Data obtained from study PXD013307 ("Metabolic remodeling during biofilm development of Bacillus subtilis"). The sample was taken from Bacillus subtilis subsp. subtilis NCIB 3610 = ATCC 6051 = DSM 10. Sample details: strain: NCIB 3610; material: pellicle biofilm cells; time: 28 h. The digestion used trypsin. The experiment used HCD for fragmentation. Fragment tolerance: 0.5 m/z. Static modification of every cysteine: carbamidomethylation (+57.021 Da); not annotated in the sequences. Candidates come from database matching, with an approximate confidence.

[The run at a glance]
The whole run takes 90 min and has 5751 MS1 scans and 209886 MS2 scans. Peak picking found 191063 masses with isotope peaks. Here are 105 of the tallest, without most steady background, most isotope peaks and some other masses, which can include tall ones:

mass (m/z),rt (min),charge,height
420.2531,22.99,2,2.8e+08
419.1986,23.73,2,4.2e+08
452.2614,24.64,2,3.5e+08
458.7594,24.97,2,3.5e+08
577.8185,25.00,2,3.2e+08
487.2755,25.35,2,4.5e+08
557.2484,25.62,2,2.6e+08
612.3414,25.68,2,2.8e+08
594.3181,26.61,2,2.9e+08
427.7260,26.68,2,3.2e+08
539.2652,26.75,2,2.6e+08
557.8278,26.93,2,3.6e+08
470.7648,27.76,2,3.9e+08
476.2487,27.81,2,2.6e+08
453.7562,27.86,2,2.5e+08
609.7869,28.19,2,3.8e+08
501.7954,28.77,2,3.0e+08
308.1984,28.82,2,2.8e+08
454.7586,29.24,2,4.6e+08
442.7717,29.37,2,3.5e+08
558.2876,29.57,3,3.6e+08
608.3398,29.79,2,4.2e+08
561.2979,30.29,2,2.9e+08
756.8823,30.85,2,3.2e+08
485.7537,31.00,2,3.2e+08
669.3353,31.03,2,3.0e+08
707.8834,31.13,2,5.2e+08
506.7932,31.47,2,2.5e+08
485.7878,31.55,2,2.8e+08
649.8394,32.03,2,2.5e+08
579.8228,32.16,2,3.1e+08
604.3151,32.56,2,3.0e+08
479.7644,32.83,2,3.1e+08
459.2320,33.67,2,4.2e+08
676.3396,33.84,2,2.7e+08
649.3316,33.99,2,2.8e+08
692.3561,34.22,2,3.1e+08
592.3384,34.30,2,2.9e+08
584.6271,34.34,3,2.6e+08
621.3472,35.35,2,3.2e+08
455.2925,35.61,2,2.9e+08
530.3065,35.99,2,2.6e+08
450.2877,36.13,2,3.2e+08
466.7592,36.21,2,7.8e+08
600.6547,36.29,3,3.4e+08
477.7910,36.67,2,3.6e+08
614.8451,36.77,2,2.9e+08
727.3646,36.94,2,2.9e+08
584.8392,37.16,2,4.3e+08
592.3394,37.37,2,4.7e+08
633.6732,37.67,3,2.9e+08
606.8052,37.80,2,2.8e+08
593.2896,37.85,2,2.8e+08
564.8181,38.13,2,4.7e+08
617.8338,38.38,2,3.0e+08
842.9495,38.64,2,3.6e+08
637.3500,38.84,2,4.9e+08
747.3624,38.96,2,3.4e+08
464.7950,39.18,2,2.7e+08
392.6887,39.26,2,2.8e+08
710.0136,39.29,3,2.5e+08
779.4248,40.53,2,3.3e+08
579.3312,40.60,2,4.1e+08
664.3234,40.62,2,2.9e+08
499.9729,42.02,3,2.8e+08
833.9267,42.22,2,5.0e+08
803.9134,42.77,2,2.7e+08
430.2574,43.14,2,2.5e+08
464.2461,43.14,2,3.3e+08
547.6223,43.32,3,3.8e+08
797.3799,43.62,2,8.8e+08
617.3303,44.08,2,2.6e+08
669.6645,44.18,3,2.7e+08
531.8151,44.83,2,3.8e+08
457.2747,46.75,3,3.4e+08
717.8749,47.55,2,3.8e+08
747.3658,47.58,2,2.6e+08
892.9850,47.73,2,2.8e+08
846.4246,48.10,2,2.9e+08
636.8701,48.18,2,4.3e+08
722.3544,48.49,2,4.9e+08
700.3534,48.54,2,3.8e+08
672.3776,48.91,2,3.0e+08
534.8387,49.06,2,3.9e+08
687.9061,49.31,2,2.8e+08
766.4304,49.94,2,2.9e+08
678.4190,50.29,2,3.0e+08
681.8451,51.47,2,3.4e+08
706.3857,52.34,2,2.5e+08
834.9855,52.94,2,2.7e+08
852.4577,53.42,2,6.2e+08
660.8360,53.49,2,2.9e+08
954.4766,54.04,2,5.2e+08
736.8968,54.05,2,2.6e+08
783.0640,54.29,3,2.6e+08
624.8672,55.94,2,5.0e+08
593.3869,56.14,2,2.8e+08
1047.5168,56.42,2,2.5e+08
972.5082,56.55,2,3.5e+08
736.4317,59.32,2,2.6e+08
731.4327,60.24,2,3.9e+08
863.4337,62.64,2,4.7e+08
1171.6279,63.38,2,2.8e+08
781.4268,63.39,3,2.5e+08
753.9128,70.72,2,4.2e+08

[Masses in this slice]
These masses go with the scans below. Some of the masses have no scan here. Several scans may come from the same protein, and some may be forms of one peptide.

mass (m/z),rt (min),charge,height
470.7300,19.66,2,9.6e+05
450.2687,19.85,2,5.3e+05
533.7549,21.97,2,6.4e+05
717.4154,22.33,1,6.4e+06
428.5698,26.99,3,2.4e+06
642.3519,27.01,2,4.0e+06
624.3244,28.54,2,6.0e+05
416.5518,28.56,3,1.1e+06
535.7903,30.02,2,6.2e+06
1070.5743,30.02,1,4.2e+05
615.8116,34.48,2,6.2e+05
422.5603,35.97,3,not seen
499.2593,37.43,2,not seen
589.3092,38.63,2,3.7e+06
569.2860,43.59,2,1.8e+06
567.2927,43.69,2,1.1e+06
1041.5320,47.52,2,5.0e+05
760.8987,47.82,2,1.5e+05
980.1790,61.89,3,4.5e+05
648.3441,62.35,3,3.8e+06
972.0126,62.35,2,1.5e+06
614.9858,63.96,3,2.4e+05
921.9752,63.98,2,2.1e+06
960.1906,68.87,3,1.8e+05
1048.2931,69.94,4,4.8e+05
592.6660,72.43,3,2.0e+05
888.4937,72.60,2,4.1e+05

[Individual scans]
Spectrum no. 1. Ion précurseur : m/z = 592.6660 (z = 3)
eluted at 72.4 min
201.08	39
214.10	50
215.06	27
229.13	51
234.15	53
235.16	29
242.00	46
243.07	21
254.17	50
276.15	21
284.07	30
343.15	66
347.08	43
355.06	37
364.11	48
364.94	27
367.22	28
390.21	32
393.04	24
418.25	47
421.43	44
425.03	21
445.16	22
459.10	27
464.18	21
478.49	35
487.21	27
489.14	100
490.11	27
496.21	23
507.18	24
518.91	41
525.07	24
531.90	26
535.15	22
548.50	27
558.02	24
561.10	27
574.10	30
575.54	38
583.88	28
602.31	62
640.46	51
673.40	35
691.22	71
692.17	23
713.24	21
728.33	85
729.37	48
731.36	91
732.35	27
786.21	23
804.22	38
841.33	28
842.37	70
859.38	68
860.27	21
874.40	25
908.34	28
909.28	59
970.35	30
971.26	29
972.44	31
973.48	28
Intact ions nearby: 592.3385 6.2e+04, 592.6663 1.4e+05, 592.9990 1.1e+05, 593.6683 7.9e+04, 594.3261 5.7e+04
Explained peaks:
mz,ion
201.08,a2
229.13,b2
234.15,y2
347.08,y3
418.25,y4
459.10,b8^2
487.21,y9^2
489.14,y5
490.11,y5 13C
602.31,y6
691.22,b6
692.17,b6 13C
713.24,y7-18
731.36,y7
732.35,y7 13C
804.22,b7
859.38,y8
860.27,y8 13C
972.44,y9
Interpretation: LDVSFEILQEIAALSK [0.99]

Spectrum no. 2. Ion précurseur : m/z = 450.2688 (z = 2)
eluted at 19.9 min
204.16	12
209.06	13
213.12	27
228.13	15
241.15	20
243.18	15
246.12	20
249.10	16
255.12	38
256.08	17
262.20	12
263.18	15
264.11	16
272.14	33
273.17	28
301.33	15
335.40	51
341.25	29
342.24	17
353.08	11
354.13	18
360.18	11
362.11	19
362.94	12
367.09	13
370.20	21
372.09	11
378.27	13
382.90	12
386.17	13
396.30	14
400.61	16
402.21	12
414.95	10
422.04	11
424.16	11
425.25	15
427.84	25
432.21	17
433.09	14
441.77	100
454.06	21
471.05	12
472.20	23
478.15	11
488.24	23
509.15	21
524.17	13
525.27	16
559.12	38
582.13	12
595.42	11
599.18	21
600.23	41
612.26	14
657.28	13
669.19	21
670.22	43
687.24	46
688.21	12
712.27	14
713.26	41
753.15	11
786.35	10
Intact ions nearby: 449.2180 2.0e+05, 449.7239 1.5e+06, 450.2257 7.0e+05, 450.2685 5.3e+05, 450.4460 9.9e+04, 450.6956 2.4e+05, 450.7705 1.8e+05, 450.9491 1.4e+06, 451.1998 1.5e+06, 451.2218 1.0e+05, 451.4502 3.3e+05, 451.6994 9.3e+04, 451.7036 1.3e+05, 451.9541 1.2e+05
Explained peaks:
mz,ion
213.12,b2
228.13,y2-18
246.12,y2
341.25,b3
360.18,y3
488.24,y5
559.12,y6
687.24,y7
688.21,y7 13C
786.35,y8
Interpretation: LVQAGANVK [0.95]

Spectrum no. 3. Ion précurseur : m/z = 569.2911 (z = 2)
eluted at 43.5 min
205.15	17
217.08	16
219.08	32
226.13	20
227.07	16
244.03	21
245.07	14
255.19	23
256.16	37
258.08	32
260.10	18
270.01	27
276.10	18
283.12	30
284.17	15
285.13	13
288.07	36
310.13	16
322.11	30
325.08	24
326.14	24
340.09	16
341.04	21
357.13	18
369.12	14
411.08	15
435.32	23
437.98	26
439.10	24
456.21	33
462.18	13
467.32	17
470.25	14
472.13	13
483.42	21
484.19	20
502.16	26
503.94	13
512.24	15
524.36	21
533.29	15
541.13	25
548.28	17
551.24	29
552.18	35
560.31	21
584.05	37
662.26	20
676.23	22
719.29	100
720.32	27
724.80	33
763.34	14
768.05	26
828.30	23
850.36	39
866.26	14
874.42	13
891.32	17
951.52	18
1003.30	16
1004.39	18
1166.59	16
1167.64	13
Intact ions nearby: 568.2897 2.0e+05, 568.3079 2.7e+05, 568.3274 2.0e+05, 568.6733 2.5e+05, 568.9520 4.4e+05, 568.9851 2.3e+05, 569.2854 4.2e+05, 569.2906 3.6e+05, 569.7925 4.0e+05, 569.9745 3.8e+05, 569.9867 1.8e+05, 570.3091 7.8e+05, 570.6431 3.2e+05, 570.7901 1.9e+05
Explained peaks:
mz,ion
260.10,a3
270.01,b3-18
288.07,b3
322.11,y2
435.32,y3
548.28,y4
560.31,parent-18^2
662.26,y5
719.29,y6
720.32,y6 13C
850.36,y7
951.52,y8
Interpretation: ADTMGNLIFR [0.99]

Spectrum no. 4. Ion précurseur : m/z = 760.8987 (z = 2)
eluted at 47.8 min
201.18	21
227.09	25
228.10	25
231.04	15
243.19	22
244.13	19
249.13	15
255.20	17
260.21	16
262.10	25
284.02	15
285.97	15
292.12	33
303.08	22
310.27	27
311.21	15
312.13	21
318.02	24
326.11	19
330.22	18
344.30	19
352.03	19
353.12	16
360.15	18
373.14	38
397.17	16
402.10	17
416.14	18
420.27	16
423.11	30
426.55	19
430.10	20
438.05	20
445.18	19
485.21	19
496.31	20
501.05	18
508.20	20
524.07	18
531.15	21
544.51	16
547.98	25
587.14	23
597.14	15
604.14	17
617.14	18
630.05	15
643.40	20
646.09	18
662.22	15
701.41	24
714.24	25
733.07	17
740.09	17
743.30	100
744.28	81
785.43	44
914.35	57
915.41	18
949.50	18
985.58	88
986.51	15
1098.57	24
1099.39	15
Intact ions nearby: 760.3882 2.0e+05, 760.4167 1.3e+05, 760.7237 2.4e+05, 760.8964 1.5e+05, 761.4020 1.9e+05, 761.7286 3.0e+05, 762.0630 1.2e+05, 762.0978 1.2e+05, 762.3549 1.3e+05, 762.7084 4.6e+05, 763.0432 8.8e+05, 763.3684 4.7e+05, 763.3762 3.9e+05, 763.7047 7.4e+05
Explained peaks:
mz,ion
303.08,y3
352.03,b3
416.14,y4
423.11,b4
508.20,a5
643.40,y6
714.24,y7
785.43,y8
914.35,y9
915.41,y9 13C
985.58,y10
986.51,y10 13C
1098.57,y11
1099.39,y11 13C
Interpretation: MGYALAEAAVQLGAR [0.99]

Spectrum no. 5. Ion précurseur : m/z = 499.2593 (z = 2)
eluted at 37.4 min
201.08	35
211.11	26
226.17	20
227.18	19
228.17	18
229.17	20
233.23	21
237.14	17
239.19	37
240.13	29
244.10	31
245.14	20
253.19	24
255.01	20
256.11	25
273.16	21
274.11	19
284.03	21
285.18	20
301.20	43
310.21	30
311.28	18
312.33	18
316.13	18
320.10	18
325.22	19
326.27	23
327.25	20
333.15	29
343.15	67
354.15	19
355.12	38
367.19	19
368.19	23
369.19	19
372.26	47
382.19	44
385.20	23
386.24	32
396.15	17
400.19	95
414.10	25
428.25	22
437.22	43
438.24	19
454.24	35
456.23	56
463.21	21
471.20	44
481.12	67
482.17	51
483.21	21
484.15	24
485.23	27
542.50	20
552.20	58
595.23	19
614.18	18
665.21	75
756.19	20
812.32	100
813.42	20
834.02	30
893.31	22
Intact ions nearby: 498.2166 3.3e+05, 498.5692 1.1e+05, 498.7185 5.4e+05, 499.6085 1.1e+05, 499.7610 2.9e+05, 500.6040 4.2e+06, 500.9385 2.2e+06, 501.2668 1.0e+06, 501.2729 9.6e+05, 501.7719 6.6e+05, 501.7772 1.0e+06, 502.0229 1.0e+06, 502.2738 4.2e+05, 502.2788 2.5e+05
Explained peaks:
mz,ion
256.11,y2-18
274.11,y2
316.13,b3-17
333.15,b3 or y5^2
428.25,b4-18
437.22,y3
552.20,y4
665.21,y5
812.32,y6
813.42,y6 13C
Interpretation: NAFIDYVR [0.85]

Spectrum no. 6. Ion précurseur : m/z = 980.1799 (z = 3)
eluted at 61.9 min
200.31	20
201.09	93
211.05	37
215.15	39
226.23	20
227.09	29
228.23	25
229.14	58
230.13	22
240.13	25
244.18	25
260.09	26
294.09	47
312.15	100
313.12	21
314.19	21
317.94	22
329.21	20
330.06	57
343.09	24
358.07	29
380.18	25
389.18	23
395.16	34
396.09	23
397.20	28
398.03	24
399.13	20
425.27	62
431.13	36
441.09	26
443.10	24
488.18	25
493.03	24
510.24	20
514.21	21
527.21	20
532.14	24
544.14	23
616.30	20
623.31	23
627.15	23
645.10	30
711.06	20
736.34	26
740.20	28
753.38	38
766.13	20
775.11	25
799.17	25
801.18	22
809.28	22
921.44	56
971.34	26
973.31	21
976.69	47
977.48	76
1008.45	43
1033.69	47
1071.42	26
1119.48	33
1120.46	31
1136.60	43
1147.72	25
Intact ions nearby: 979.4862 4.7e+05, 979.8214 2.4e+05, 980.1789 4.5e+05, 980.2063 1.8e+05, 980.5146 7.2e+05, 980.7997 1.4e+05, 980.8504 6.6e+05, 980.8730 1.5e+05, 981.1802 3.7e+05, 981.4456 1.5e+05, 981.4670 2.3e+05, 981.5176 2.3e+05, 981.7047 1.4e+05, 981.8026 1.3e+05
Explained peaks:
mz,ion
201.09,a2
211.05,b2-18
229.14,b2
260.09,y2
330.06,b3
389.18,y3
443.10,b4
488.18,y4
616.30,y5
645.10,b6
711.06,y13^2
736.34,y6-17
753.38,y6
775.11,y14^2
921.44,y8
977.48,y18^2
1008.45,y9
1033.69,y19^2
1119.48,y10-17
1136.60,y10
1147.72,y21^2
Interpretation: EVTISDDLIGSLFQNAVQSPAHQVEIK [0.99]

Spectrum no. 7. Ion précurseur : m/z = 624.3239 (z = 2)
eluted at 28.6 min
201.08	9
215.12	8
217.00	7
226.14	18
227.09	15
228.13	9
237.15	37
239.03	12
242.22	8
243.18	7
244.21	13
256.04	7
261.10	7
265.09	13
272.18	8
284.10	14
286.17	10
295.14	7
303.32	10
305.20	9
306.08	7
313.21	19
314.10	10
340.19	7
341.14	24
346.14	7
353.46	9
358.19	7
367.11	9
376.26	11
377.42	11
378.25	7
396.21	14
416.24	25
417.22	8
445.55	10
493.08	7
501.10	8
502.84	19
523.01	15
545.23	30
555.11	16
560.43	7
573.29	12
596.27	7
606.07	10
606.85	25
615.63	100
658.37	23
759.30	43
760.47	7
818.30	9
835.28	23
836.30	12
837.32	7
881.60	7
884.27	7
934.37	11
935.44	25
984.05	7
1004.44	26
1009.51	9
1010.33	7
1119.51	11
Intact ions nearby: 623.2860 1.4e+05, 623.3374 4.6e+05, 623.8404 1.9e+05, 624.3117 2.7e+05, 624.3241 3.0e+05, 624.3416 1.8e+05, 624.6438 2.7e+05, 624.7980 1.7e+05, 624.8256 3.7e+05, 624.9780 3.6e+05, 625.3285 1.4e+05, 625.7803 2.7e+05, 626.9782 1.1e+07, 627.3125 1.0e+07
Explained peaks:
mz,ion
284.10,b3-17
286.17,y2-17
340.19,b4-18
341.14,b4-17
358.19,b4
416.24,y3
417.22,y3 13C
502.84,y9^2
545.23,y4
560.43,y10^2
615.63,parent-18^2
658.37,y5
759.30,y6
760.47,y6 13C
1004.44,y9
1119.51,y10
Interpretation: QDGGMTLELKR [0.99]

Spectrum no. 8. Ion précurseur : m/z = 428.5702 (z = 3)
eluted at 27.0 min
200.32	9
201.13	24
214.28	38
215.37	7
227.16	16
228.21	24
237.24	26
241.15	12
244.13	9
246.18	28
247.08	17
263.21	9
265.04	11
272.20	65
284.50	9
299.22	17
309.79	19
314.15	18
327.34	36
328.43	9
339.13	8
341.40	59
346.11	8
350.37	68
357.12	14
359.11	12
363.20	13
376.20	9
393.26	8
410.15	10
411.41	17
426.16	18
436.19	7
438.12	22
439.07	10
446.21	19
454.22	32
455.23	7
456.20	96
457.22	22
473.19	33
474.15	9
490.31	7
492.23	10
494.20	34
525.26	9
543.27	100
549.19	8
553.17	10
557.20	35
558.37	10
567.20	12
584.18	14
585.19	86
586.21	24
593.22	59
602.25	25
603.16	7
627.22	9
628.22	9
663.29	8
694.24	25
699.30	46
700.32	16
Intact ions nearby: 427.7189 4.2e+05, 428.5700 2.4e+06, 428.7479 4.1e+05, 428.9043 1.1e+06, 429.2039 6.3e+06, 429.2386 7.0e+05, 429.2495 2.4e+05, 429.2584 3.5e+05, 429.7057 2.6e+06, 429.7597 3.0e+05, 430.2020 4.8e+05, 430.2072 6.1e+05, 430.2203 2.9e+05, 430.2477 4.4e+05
Explained peaks:
mz,ion
246.18,y2
350.37,y6^2
359.11,y3
456.20,b4
457.22,b4 13C
473.19,y4
474.15,y4 13C
567.20,b5-18
585.19,b5
586.21,b5 13C
602.25,y5
603.16,y5 13C
699.30,y6
700.32,y6 13C
Interpretation: GRLEEPENIVK [0.99]

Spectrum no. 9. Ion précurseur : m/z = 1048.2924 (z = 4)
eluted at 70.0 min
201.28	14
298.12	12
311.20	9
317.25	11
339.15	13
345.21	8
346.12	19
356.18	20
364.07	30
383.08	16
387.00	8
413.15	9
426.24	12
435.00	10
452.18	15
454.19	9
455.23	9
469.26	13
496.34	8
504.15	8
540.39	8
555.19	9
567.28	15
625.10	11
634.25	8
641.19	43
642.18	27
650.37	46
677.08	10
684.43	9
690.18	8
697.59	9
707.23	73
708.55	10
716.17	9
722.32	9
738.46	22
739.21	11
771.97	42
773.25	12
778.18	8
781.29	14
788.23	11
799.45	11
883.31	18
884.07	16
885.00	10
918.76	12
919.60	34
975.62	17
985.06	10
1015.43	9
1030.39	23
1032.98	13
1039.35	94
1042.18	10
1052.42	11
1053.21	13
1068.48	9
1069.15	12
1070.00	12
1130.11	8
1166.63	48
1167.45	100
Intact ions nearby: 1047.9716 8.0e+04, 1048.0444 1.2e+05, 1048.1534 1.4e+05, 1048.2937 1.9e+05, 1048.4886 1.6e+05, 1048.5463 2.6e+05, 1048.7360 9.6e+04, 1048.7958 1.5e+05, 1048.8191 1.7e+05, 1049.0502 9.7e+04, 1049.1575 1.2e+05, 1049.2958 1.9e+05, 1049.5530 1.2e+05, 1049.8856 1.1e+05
Explained peaks:
mz,ion
339.15,b4-17
356.18,b4
452.18,b5-17
469.26,b5
540.39,b6
677.08,y11^2
707.23,y6
975.62,y17^2
1166.63,y20^2
Interpretation: LANGIADDMLTTTLLAATAPVWIAPAMNVHMYDHPAVKR isolated at M+1 [0.85]

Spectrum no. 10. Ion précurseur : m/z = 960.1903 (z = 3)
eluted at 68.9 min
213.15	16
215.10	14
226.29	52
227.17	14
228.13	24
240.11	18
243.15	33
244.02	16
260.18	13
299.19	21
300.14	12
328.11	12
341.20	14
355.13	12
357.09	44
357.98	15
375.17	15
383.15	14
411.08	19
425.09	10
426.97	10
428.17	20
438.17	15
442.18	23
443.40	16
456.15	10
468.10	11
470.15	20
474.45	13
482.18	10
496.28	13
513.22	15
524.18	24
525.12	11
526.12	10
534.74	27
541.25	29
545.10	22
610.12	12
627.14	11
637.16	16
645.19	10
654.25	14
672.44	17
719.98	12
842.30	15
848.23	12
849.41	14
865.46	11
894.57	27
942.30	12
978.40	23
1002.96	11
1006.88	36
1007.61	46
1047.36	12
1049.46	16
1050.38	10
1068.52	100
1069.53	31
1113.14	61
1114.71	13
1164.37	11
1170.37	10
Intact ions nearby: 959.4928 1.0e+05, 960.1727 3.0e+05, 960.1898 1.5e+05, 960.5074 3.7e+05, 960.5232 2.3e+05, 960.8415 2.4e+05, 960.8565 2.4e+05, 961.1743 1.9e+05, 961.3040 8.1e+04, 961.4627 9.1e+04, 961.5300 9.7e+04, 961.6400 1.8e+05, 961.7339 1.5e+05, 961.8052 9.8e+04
Explained peaks:
mz,ion
240.11,b4^2
375.17,y3
470.15,y4-18
534.74,y9^2
842.30,y7
849.41,b17^2 or y15-18^2
865.46,b8
978.40,b9
1007.61,y19^2
1049.46,b10
1050.38,b10 13C
1068.52,y9
1069.53,y9 13C
1114.71,y21^2
Interpretation: LIHDGDTLIAGGFGLCGIPEQLILSIR [0.90]

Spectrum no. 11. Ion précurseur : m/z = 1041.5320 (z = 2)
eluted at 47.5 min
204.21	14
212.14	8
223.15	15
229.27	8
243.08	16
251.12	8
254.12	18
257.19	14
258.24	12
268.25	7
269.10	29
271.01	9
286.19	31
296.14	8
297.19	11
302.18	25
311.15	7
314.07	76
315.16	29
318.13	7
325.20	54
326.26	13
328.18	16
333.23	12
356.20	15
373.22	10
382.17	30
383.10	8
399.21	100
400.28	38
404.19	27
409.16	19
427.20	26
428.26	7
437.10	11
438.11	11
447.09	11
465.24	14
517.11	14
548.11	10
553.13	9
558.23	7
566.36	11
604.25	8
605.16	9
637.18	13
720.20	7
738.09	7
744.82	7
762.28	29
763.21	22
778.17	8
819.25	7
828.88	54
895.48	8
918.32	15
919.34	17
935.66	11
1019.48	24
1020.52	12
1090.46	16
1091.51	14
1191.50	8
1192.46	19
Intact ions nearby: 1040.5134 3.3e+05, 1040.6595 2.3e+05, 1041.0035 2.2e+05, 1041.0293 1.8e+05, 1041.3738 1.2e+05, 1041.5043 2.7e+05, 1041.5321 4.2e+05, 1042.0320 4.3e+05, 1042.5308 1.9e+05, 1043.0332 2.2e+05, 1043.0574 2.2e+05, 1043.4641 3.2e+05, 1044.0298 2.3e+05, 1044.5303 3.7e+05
Explained peaks:
mz,ion
204.21,y2
257.19,b4
286.19,a5
296.14,b5-18
314.07,b5
333.23,y3
399.21,a6
404.19,y4
409.16,b6-18
427.20,b6
428.26,b6 13C
517.11,y5
604.25,y6
762.28,y8
828.88,y17^2
918.32,y10
1019.48,y11
1020.52,y11 13C
1090.46,y12
1091.51,y12 13C
1191.50,y13
Interpretation: AGGAGIPGFYTATGVGTSIAEGK [0.99]

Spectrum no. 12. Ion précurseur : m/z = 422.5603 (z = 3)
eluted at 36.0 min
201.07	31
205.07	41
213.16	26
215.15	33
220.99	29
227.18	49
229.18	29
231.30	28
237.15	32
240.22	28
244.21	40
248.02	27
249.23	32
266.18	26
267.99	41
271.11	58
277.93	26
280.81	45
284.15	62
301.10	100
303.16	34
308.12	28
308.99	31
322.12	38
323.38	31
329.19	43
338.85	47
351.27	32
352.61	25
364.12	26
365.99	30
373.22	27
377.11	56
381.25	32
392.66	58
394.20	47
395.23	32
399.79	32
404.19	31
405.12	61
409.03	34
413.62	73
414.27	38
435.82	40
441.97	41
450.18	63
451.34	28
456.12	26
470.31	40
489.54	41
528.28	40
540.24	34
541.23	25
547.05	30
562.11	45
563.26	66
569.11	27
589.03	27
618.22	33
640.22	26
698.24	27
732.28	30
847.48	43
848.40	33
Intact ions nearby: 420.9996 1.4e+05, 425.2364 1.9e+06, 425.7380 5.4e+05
Against scan 3, the neutral mass is about 128.09 Da heavier. Shifted by that mass: that scan's y2 to 450.18 (y3 here), y3 to 563.26 (y4 here), y6 to 847.48 (y7 here).
Explained peaks:
mz,ion
303.16,y2
338.85,y5^2
352.61,b7^2
450.18,y3
540.24,y9^2
563.26,y4
847.48,y7
Interpretation: ADTMGNLIFRK [0.90]

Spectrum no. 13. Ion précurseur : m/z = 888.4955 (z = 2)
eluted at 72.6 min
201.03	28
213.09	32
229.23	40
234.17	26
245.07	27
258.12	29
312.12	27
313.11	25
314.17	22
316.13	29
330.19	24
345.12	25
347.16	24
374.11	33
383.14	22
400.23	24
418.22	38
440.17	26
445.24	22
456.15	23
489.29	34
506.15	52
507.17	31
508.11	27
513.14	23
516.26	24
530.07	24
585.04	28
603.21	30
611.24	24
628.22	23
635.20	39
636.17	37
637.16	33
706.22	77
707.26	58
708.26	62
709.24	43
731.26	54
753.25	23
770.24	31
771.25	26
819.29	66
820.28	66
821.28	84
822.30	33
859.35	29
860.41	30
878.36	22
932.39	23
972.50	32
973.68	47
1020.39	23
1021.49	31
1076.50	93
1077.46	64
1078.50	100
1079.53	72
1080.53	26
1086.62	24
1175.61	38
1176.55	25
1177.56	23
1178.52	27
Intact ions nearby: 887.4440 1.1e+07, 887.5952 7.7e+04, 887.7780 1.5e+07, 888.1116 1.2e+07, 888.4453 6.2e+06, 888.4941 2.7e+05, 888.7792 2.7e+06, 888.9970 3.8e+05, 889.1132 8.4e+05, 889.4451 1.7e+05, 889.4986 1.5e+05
The same neutral mass as scan 1, at another charge and at about the same time. Recurring here: that scan's b2, y2, y3, y4, y5, y7, y8 and y9.
Explained peaks:
mz,ion
201.03,a2
229.23,b2
234.17,y2
330.19,y3-17
347.16,y3
400.23,y4-18
418.22,y4
489.29,y5
731.26,y7
859.35,y8
972.50,y9
Interpretation: LDVSFEILQEIAALSK [0.90]

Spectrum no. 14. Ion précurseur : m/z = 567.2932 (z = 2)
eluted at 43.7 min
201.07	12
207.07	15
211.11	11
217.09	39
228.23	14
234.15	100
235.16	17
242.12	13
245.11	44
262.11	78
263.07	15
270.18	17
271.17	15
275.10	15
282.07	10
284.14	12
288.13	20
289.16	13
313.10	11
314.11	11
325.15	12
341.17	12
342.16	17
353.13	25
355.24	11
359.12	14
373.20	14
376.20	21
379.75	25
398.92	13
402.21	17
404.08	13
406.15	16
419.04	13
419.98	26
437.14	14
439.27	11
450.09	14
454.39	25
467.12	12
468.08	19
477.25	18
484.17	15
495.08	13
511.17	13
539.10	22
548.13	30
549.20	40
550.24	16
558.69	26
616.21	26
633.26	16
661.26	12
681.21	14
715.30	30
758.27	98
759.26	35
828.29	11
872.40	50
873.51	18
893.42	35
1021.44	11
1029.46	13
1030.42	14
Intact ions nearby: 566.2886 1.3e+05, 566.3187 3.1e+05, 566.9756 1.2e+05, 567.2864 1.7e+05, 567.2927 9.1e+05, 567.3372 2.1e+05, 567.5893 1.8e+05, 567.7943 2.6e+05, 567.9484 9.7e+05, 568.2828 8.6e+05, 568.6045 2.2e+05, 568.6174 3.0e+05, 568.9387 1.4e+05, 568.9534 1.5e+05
Explained peaks:
mz,ion
234.15,a2
245.11,b2-17
262.11,b2
275.10,y3
359.12,b3-17
376.20,b3
379.75,y8^2
406.15,y4
477.25,y5
548.13,y6
661.26,y7
758.27,y8
759.26,y8 13C
872.40,y9
873.51,y9 13C
Interpretation: NFNPIAAMAGK [0.95]

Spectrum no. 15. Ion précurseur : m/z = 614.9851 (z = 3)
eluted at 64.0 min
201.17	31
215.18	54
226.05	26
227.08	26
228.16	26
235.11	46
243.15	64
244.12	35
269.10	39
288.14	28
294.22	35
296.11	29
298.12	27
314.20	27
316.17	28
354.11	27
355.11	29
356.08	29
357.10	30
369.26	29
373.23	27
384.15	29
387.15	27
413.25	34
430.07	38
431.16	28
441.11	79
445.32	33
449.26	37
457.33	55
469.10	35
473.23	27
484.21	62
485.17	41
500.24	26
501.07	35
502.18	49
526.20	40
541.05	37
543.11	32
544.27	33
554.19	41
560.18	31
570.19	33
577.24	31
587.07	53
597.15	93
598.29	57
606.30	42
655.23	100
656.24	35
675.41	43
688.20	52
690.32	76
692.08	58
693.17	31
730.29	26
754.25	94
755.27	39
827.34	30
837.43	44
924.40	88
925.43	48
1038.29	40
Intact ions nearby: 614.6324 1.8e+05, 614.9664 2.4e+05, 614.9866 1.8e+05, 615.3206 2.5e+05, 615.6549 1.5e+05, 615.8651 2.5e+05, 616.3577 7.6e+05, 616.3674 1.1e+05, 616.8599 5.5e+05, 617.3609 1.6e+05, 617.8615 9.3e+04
Explained peaks:
mz,ion
226.05,b3-17
288.14,b7^2
296.11,b4-18
354.11,b5-17
441.11,y3
554.19,y4
655.23,y5
656.24,y5 13C
754.25,y6
755.27,y6 13C
Interpretation: ANGAGFGADTNIVTIFFK [0.90]

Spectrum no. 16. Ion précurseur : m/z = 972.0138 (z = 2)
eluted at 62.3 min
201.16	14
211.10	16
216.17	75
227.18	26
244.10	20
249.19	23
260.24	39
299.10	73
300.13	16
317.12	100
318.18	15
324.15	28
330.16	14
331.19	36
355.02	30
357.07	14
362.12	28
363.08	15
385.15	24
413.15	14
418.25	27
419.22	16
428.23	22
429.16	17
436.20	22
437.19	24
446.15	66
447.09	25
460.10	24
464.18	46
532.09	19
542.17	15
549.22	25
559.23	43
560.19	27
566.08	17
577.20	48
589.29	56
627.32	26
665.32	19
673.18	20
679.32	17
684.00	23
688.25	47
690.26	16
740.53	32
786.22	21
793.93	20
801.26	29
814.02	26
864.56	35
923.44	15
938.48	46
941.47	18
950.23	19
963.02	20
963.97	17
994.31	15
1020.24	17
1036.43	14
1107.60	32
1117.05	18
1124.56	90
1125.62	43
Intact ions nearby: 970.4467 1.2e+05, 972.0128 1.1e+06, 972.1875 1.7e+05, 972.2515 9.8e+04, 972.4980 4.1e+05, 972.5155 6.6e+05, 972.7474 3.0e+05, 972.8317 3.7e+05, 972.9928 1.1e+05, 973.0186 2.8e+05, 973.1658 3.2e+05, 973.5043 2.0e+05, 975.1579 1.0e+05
Explained peaks:
mz,ion
216.17,b2
260.24,y2
299.10,b3-18
317.12,b3
331.19,y3
436.20,a4
446.15,b4-18
460.10,y4
464.18,b4
549.22,a5
559.23,b5-18
577.20,b5
589.29,y5
627.32,y11^2
684.00,y12^2
688.25,y6
690.26,b6
740.53,y13^2
814.02,y14^2
864.56,y15^2
938.48,y8
963.02,parent-18^2
1124.56,y10
1125.62,y10 13C
Interpretation: TNTFLIEGEHLVEEALK [0.99]

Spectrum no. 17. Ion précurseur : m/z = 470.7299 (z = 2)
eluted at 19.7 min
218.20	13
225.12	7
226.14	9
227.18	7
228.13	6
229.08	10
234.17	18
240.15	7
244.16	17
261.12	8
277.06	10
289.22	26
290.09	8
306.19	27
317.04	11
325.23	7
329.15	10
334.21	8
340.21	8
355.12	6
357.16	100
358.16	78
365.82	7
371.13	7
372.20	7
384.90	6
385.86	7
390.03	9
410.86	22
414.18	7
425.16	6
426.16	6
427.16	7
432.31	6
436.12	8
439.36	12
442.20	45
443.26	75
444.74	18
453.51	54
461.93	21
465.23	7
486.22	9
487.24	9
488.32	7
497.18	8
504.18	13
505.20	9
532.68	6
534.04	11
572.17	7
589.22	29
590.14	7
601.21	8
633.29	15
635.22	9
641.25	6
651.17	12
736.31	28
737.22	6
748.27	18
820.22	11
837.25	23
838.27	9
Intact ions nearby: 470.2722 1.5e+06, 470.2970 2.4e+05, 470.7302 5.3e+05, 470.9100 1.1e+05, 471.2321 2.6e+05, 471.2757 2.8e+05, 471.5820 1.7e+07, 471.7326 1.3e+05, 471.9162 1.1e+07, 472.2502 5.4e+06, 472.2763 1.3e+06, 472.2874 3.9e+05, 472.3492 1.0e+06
Explained peaks: none
Interpretation: unassigned

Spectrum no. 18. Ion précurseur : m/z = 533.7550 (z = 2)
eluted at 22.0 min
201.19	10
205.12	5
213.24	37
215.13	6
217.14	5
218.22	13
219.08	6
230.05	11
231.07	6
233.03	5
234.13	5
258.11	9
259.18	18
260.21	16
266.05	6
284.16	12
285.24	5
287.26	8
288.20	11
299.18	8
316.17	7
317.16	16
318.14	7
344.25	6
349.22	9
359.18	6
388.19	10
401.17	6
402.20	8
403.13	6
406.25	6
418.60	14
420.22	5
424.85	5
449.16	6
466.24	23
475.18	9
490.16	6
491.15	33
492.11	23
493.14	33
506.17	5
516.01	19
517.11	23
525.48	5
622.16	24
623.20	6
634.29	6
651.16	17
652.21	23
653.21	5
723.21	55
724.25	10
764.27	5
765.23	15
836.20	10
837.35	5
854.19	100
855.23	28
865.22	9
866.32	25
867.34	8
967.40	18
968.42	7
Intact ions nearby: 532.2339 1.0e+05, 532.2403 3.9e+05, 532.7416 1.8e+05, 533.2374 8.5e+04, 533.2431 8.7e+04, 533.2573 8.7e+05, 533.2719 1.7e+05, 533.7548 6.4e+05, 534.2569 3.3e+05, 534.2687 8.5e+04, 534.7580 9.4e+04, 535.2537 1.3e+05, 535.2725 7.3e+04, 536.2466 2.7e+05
Explained peaks:
mz,ion
213.24,b2
316.17,a3
317.16,y2-18
344.25,b3
388.19,y3-18
406.25,y3
475.18,y4-18 or y8-18^2
493.14,y4
622.16,y5
623.20,y5 13C
723.21,y6
724.25,y6 13C
854.19,y7
855.23,y7 13C
967.40,y8
968.42,y8 13C
Interpretation: VIMTESACR [0.99]

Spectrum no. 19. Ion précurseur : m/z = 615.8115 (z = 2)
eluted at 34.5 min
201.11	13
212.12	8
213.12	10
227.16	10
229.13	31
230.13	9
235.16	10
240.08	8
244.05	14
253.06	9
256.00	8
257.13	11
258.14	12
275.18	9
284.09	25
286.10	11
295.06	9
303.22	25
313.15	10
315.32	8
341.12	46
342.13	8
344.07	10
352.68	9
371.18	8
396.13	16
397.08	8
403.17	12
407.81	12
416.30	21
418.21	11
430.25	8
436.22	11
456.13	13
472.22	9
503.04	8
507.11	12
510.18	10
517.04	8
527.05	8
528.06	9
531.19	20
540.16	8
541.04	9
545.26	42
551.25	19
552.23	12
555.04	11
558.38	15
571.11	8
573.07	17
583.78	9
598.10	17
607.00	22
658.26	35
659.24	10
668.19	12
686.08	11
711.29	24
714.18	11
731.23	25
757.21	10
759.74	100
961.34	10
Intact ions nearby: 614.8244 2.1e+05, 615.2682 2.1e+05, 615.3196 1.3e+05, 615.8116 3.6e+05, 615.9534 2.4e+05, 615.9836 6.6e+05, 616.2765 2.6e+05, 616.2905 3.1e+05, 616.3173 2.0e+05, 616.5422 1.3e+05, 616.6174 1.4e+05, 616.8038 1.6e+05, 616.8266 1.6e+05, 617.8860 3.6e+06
Against scan 7, this peptide measures about 17.02 Da lighter. Recurring here: scan 7's y3 and y4. Moved by the same mass: that scan's b4 to 341.12.
Explained peaks:
mz,ion
227.16,b2
256.00,a3
284.09,b3
303.22,y2
313.15,a4
341.12,b4
416.30,y3
472.22,b5
545.26,y4
607.00,parent-18^2
658.26,y5 or a7
Interpretation: [Gln->pyro-Glu]-QDGGMTLELKR [0.99]

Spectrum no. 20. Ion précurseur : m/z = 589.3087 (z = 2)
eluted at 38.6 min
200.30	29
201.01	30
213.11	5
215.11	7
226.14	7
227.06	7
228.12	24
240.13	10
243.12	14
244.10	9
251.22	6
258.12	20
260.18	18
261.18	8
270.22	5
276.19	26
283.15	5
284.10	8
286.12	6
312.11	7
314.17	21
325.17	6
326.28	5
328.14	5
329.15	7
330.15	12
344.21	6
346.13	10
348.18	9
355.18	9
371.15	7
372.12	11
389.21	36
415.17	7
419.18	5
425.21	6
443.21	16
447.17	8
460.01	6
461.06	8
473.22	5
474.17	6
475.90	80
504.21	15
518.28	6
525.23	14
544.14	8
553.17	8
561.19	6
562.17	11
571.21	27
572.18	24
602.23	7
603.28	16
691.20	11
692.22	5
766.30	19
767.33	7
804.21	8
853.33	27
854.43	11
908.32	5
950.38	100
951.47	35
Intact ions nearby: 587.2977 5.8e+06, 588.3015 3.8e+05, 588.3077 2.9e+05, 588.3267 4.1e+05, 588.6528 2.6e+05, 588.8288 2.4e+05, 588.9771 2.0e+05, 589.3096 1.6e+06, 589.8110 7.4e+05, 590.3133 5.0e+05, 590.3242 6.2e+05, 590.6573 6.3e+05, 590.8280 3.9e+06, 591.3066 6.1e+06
Explained peaks:
mz,ion
228.12,b2
243.12,y2-17
260.18,y2
325.17,b3
371.15,y3-18
372.12,y3-17
389.21,y3
475.90,y8^2
504.21,y4
603.28,y5
766.30,y6
767.33,y6 13C
853.33,y7
854.43,y7 13C
950.38,y8
951.47,y8 13C
Interpretation: NLPSYVDELK [0.99]

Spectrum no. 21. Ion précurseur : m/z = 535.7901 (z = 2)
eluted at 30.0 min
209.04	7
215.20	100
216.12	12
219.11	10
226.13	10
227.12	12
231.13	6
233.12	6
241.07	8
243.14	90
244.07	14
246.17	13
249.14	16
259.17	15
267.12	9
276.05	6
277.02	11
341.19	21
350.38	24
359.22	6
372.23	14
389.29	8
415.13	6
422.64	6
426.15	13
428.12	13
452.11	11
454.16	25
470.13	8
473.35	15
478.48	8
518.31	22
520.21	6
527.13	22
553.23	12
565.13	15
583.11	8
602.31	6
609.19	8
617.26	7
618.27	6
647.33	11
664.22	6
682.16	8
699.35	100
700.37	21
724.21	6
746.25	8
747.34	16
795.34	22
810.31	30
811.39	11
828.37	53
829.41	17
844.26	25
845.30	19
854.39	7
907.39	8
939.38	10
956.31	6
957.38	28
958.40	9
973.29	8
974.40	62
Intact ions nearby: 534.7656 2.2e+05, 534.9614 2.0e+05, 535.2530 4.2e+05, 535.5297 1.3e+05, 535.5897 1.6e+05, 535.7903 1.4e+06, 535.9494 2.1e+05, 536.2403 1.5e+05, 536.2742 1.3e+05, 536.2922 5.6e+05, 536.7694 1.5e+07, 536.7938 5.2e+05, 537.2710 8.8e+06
Relative to scan 8, this peptide measures about 213.12 Da lighter. Shared peaks include that scan's y2, y3, y4, y5, y6 and y6^2. Moved by the same mass: that scan's b4 to 243.14 (b2 here), b5 to 372.23 (b3 here).
Explained peaks:
mz,ion
215.20,a2
243.14,b2
246.17,y2
341.19,y3-18 or y6-18^2
350.38,y6^2
359.22,y3
372.23,b3
473.35,y4
602.31,y5
699.35,y6
700.37,y6 13C
828.37,y7
829.41,y7 13C
907.39,b8-17
957.38,y8
958.40,y8 13C
Interpretation: LEEPENIVK [0.99]

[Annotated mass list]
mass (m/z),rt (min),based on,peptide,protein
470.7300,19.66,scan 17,unassigned,-
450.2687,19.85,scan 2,LVQAGANVK,coaBC
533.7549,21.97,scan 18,VIMTESACR,coaBC
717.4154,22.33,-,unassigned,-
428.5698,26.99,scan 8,GRLEEPENIVK,coaBC
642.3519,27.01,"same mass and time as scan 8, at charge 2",GRLEEPENIVK,coaBC
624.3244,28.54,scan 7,QDGGMTLELKR,coaBC
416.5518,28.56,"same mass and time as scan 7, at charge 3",QDGGMTLELKR,coaBC
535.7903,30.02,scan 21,LEEPENIVK,coaBC
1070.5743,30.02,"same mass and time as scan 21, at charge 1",LEEPENIVK,coaBC
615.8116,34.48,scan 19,[Gln->pyro-Glu]-QDGGMTLELKR,coaBC
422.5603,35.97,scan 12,ADTMGNLIFRK,scoA
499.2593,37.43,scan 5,NAFIDYVR,sigM
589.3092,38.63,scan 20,NLPSYVDELK,rlmP
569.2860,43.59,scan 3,ADTMGNLIFR,scoA
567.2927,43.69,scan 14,NFNPIAAMAGK,scoA
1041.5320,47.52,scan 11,AGGAGIPGFYTATGVGTSIAEGK,scoA
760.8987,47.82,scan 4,MGYALAEAAVQLGAR,coaBC
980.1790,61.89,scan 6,EVTISDDLIGSLFQNAVQSPAHQVEIK,sigM
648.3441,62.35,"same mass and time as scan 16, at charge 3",TNTFLIEGEHLVEEALK,rlmP
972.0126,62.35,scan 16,TNTFLIEGEHLVEEALK,rlmP
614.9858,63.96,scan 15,ANGAGFGADTNIVTIFFK,coaBC
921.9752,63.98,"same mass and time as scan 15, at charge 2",ANGAGFGADTNIVTIFFK,coaBC
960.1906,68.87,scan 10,LIHDGDTLIAGGFGLCGIPEQLILSIR,scoA
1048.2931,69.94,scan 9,LANGIADDMLTTTLLAATAPVWIAPAMNVHMYDHPAVKR isolated at M+1,coaBC
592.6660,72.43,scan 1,LDVSFEILQEIAALSK,coaBC
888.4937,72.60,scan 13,LDVSFEILQEIAALSK,coaBC

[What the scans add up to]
- Scans 1, 2, 4, 7, 8, 9, 13, 15, 18, 19 and 21: 9 peptides of Coenzyme A biosynthesis bifunctional protein CoaBC (coaBC, O35033). These scans cover residues 27-44, 97-135, 163-173, 217-231, 295-305, 355-372 and 385-400 of its 406 residues.
- Scans 3, 10, 11, 12 and 14: 5 peptides of Probable succinyl-CoA:3-ketoacid coenzyme A transferase subunit A (scoA, P42315). These scans cover residues 14-40, 109-131, 159-169 and 173-183 of its 238 residues.
- Scans 5 and 6: 2 peptides of ECF RNA polymerase sigma factor SigM (sigM, O07582). These scans cover residues 61-68 and 73-99 of its 163 residues.
- Scans 16 and 20: 2 peptides of 23S rRNA (guanosine(2553)-2'-O)-methyltransferase RlmP (rlmP, P94538). These scans cover residues 27-43 and 164-173 of its 248 residues.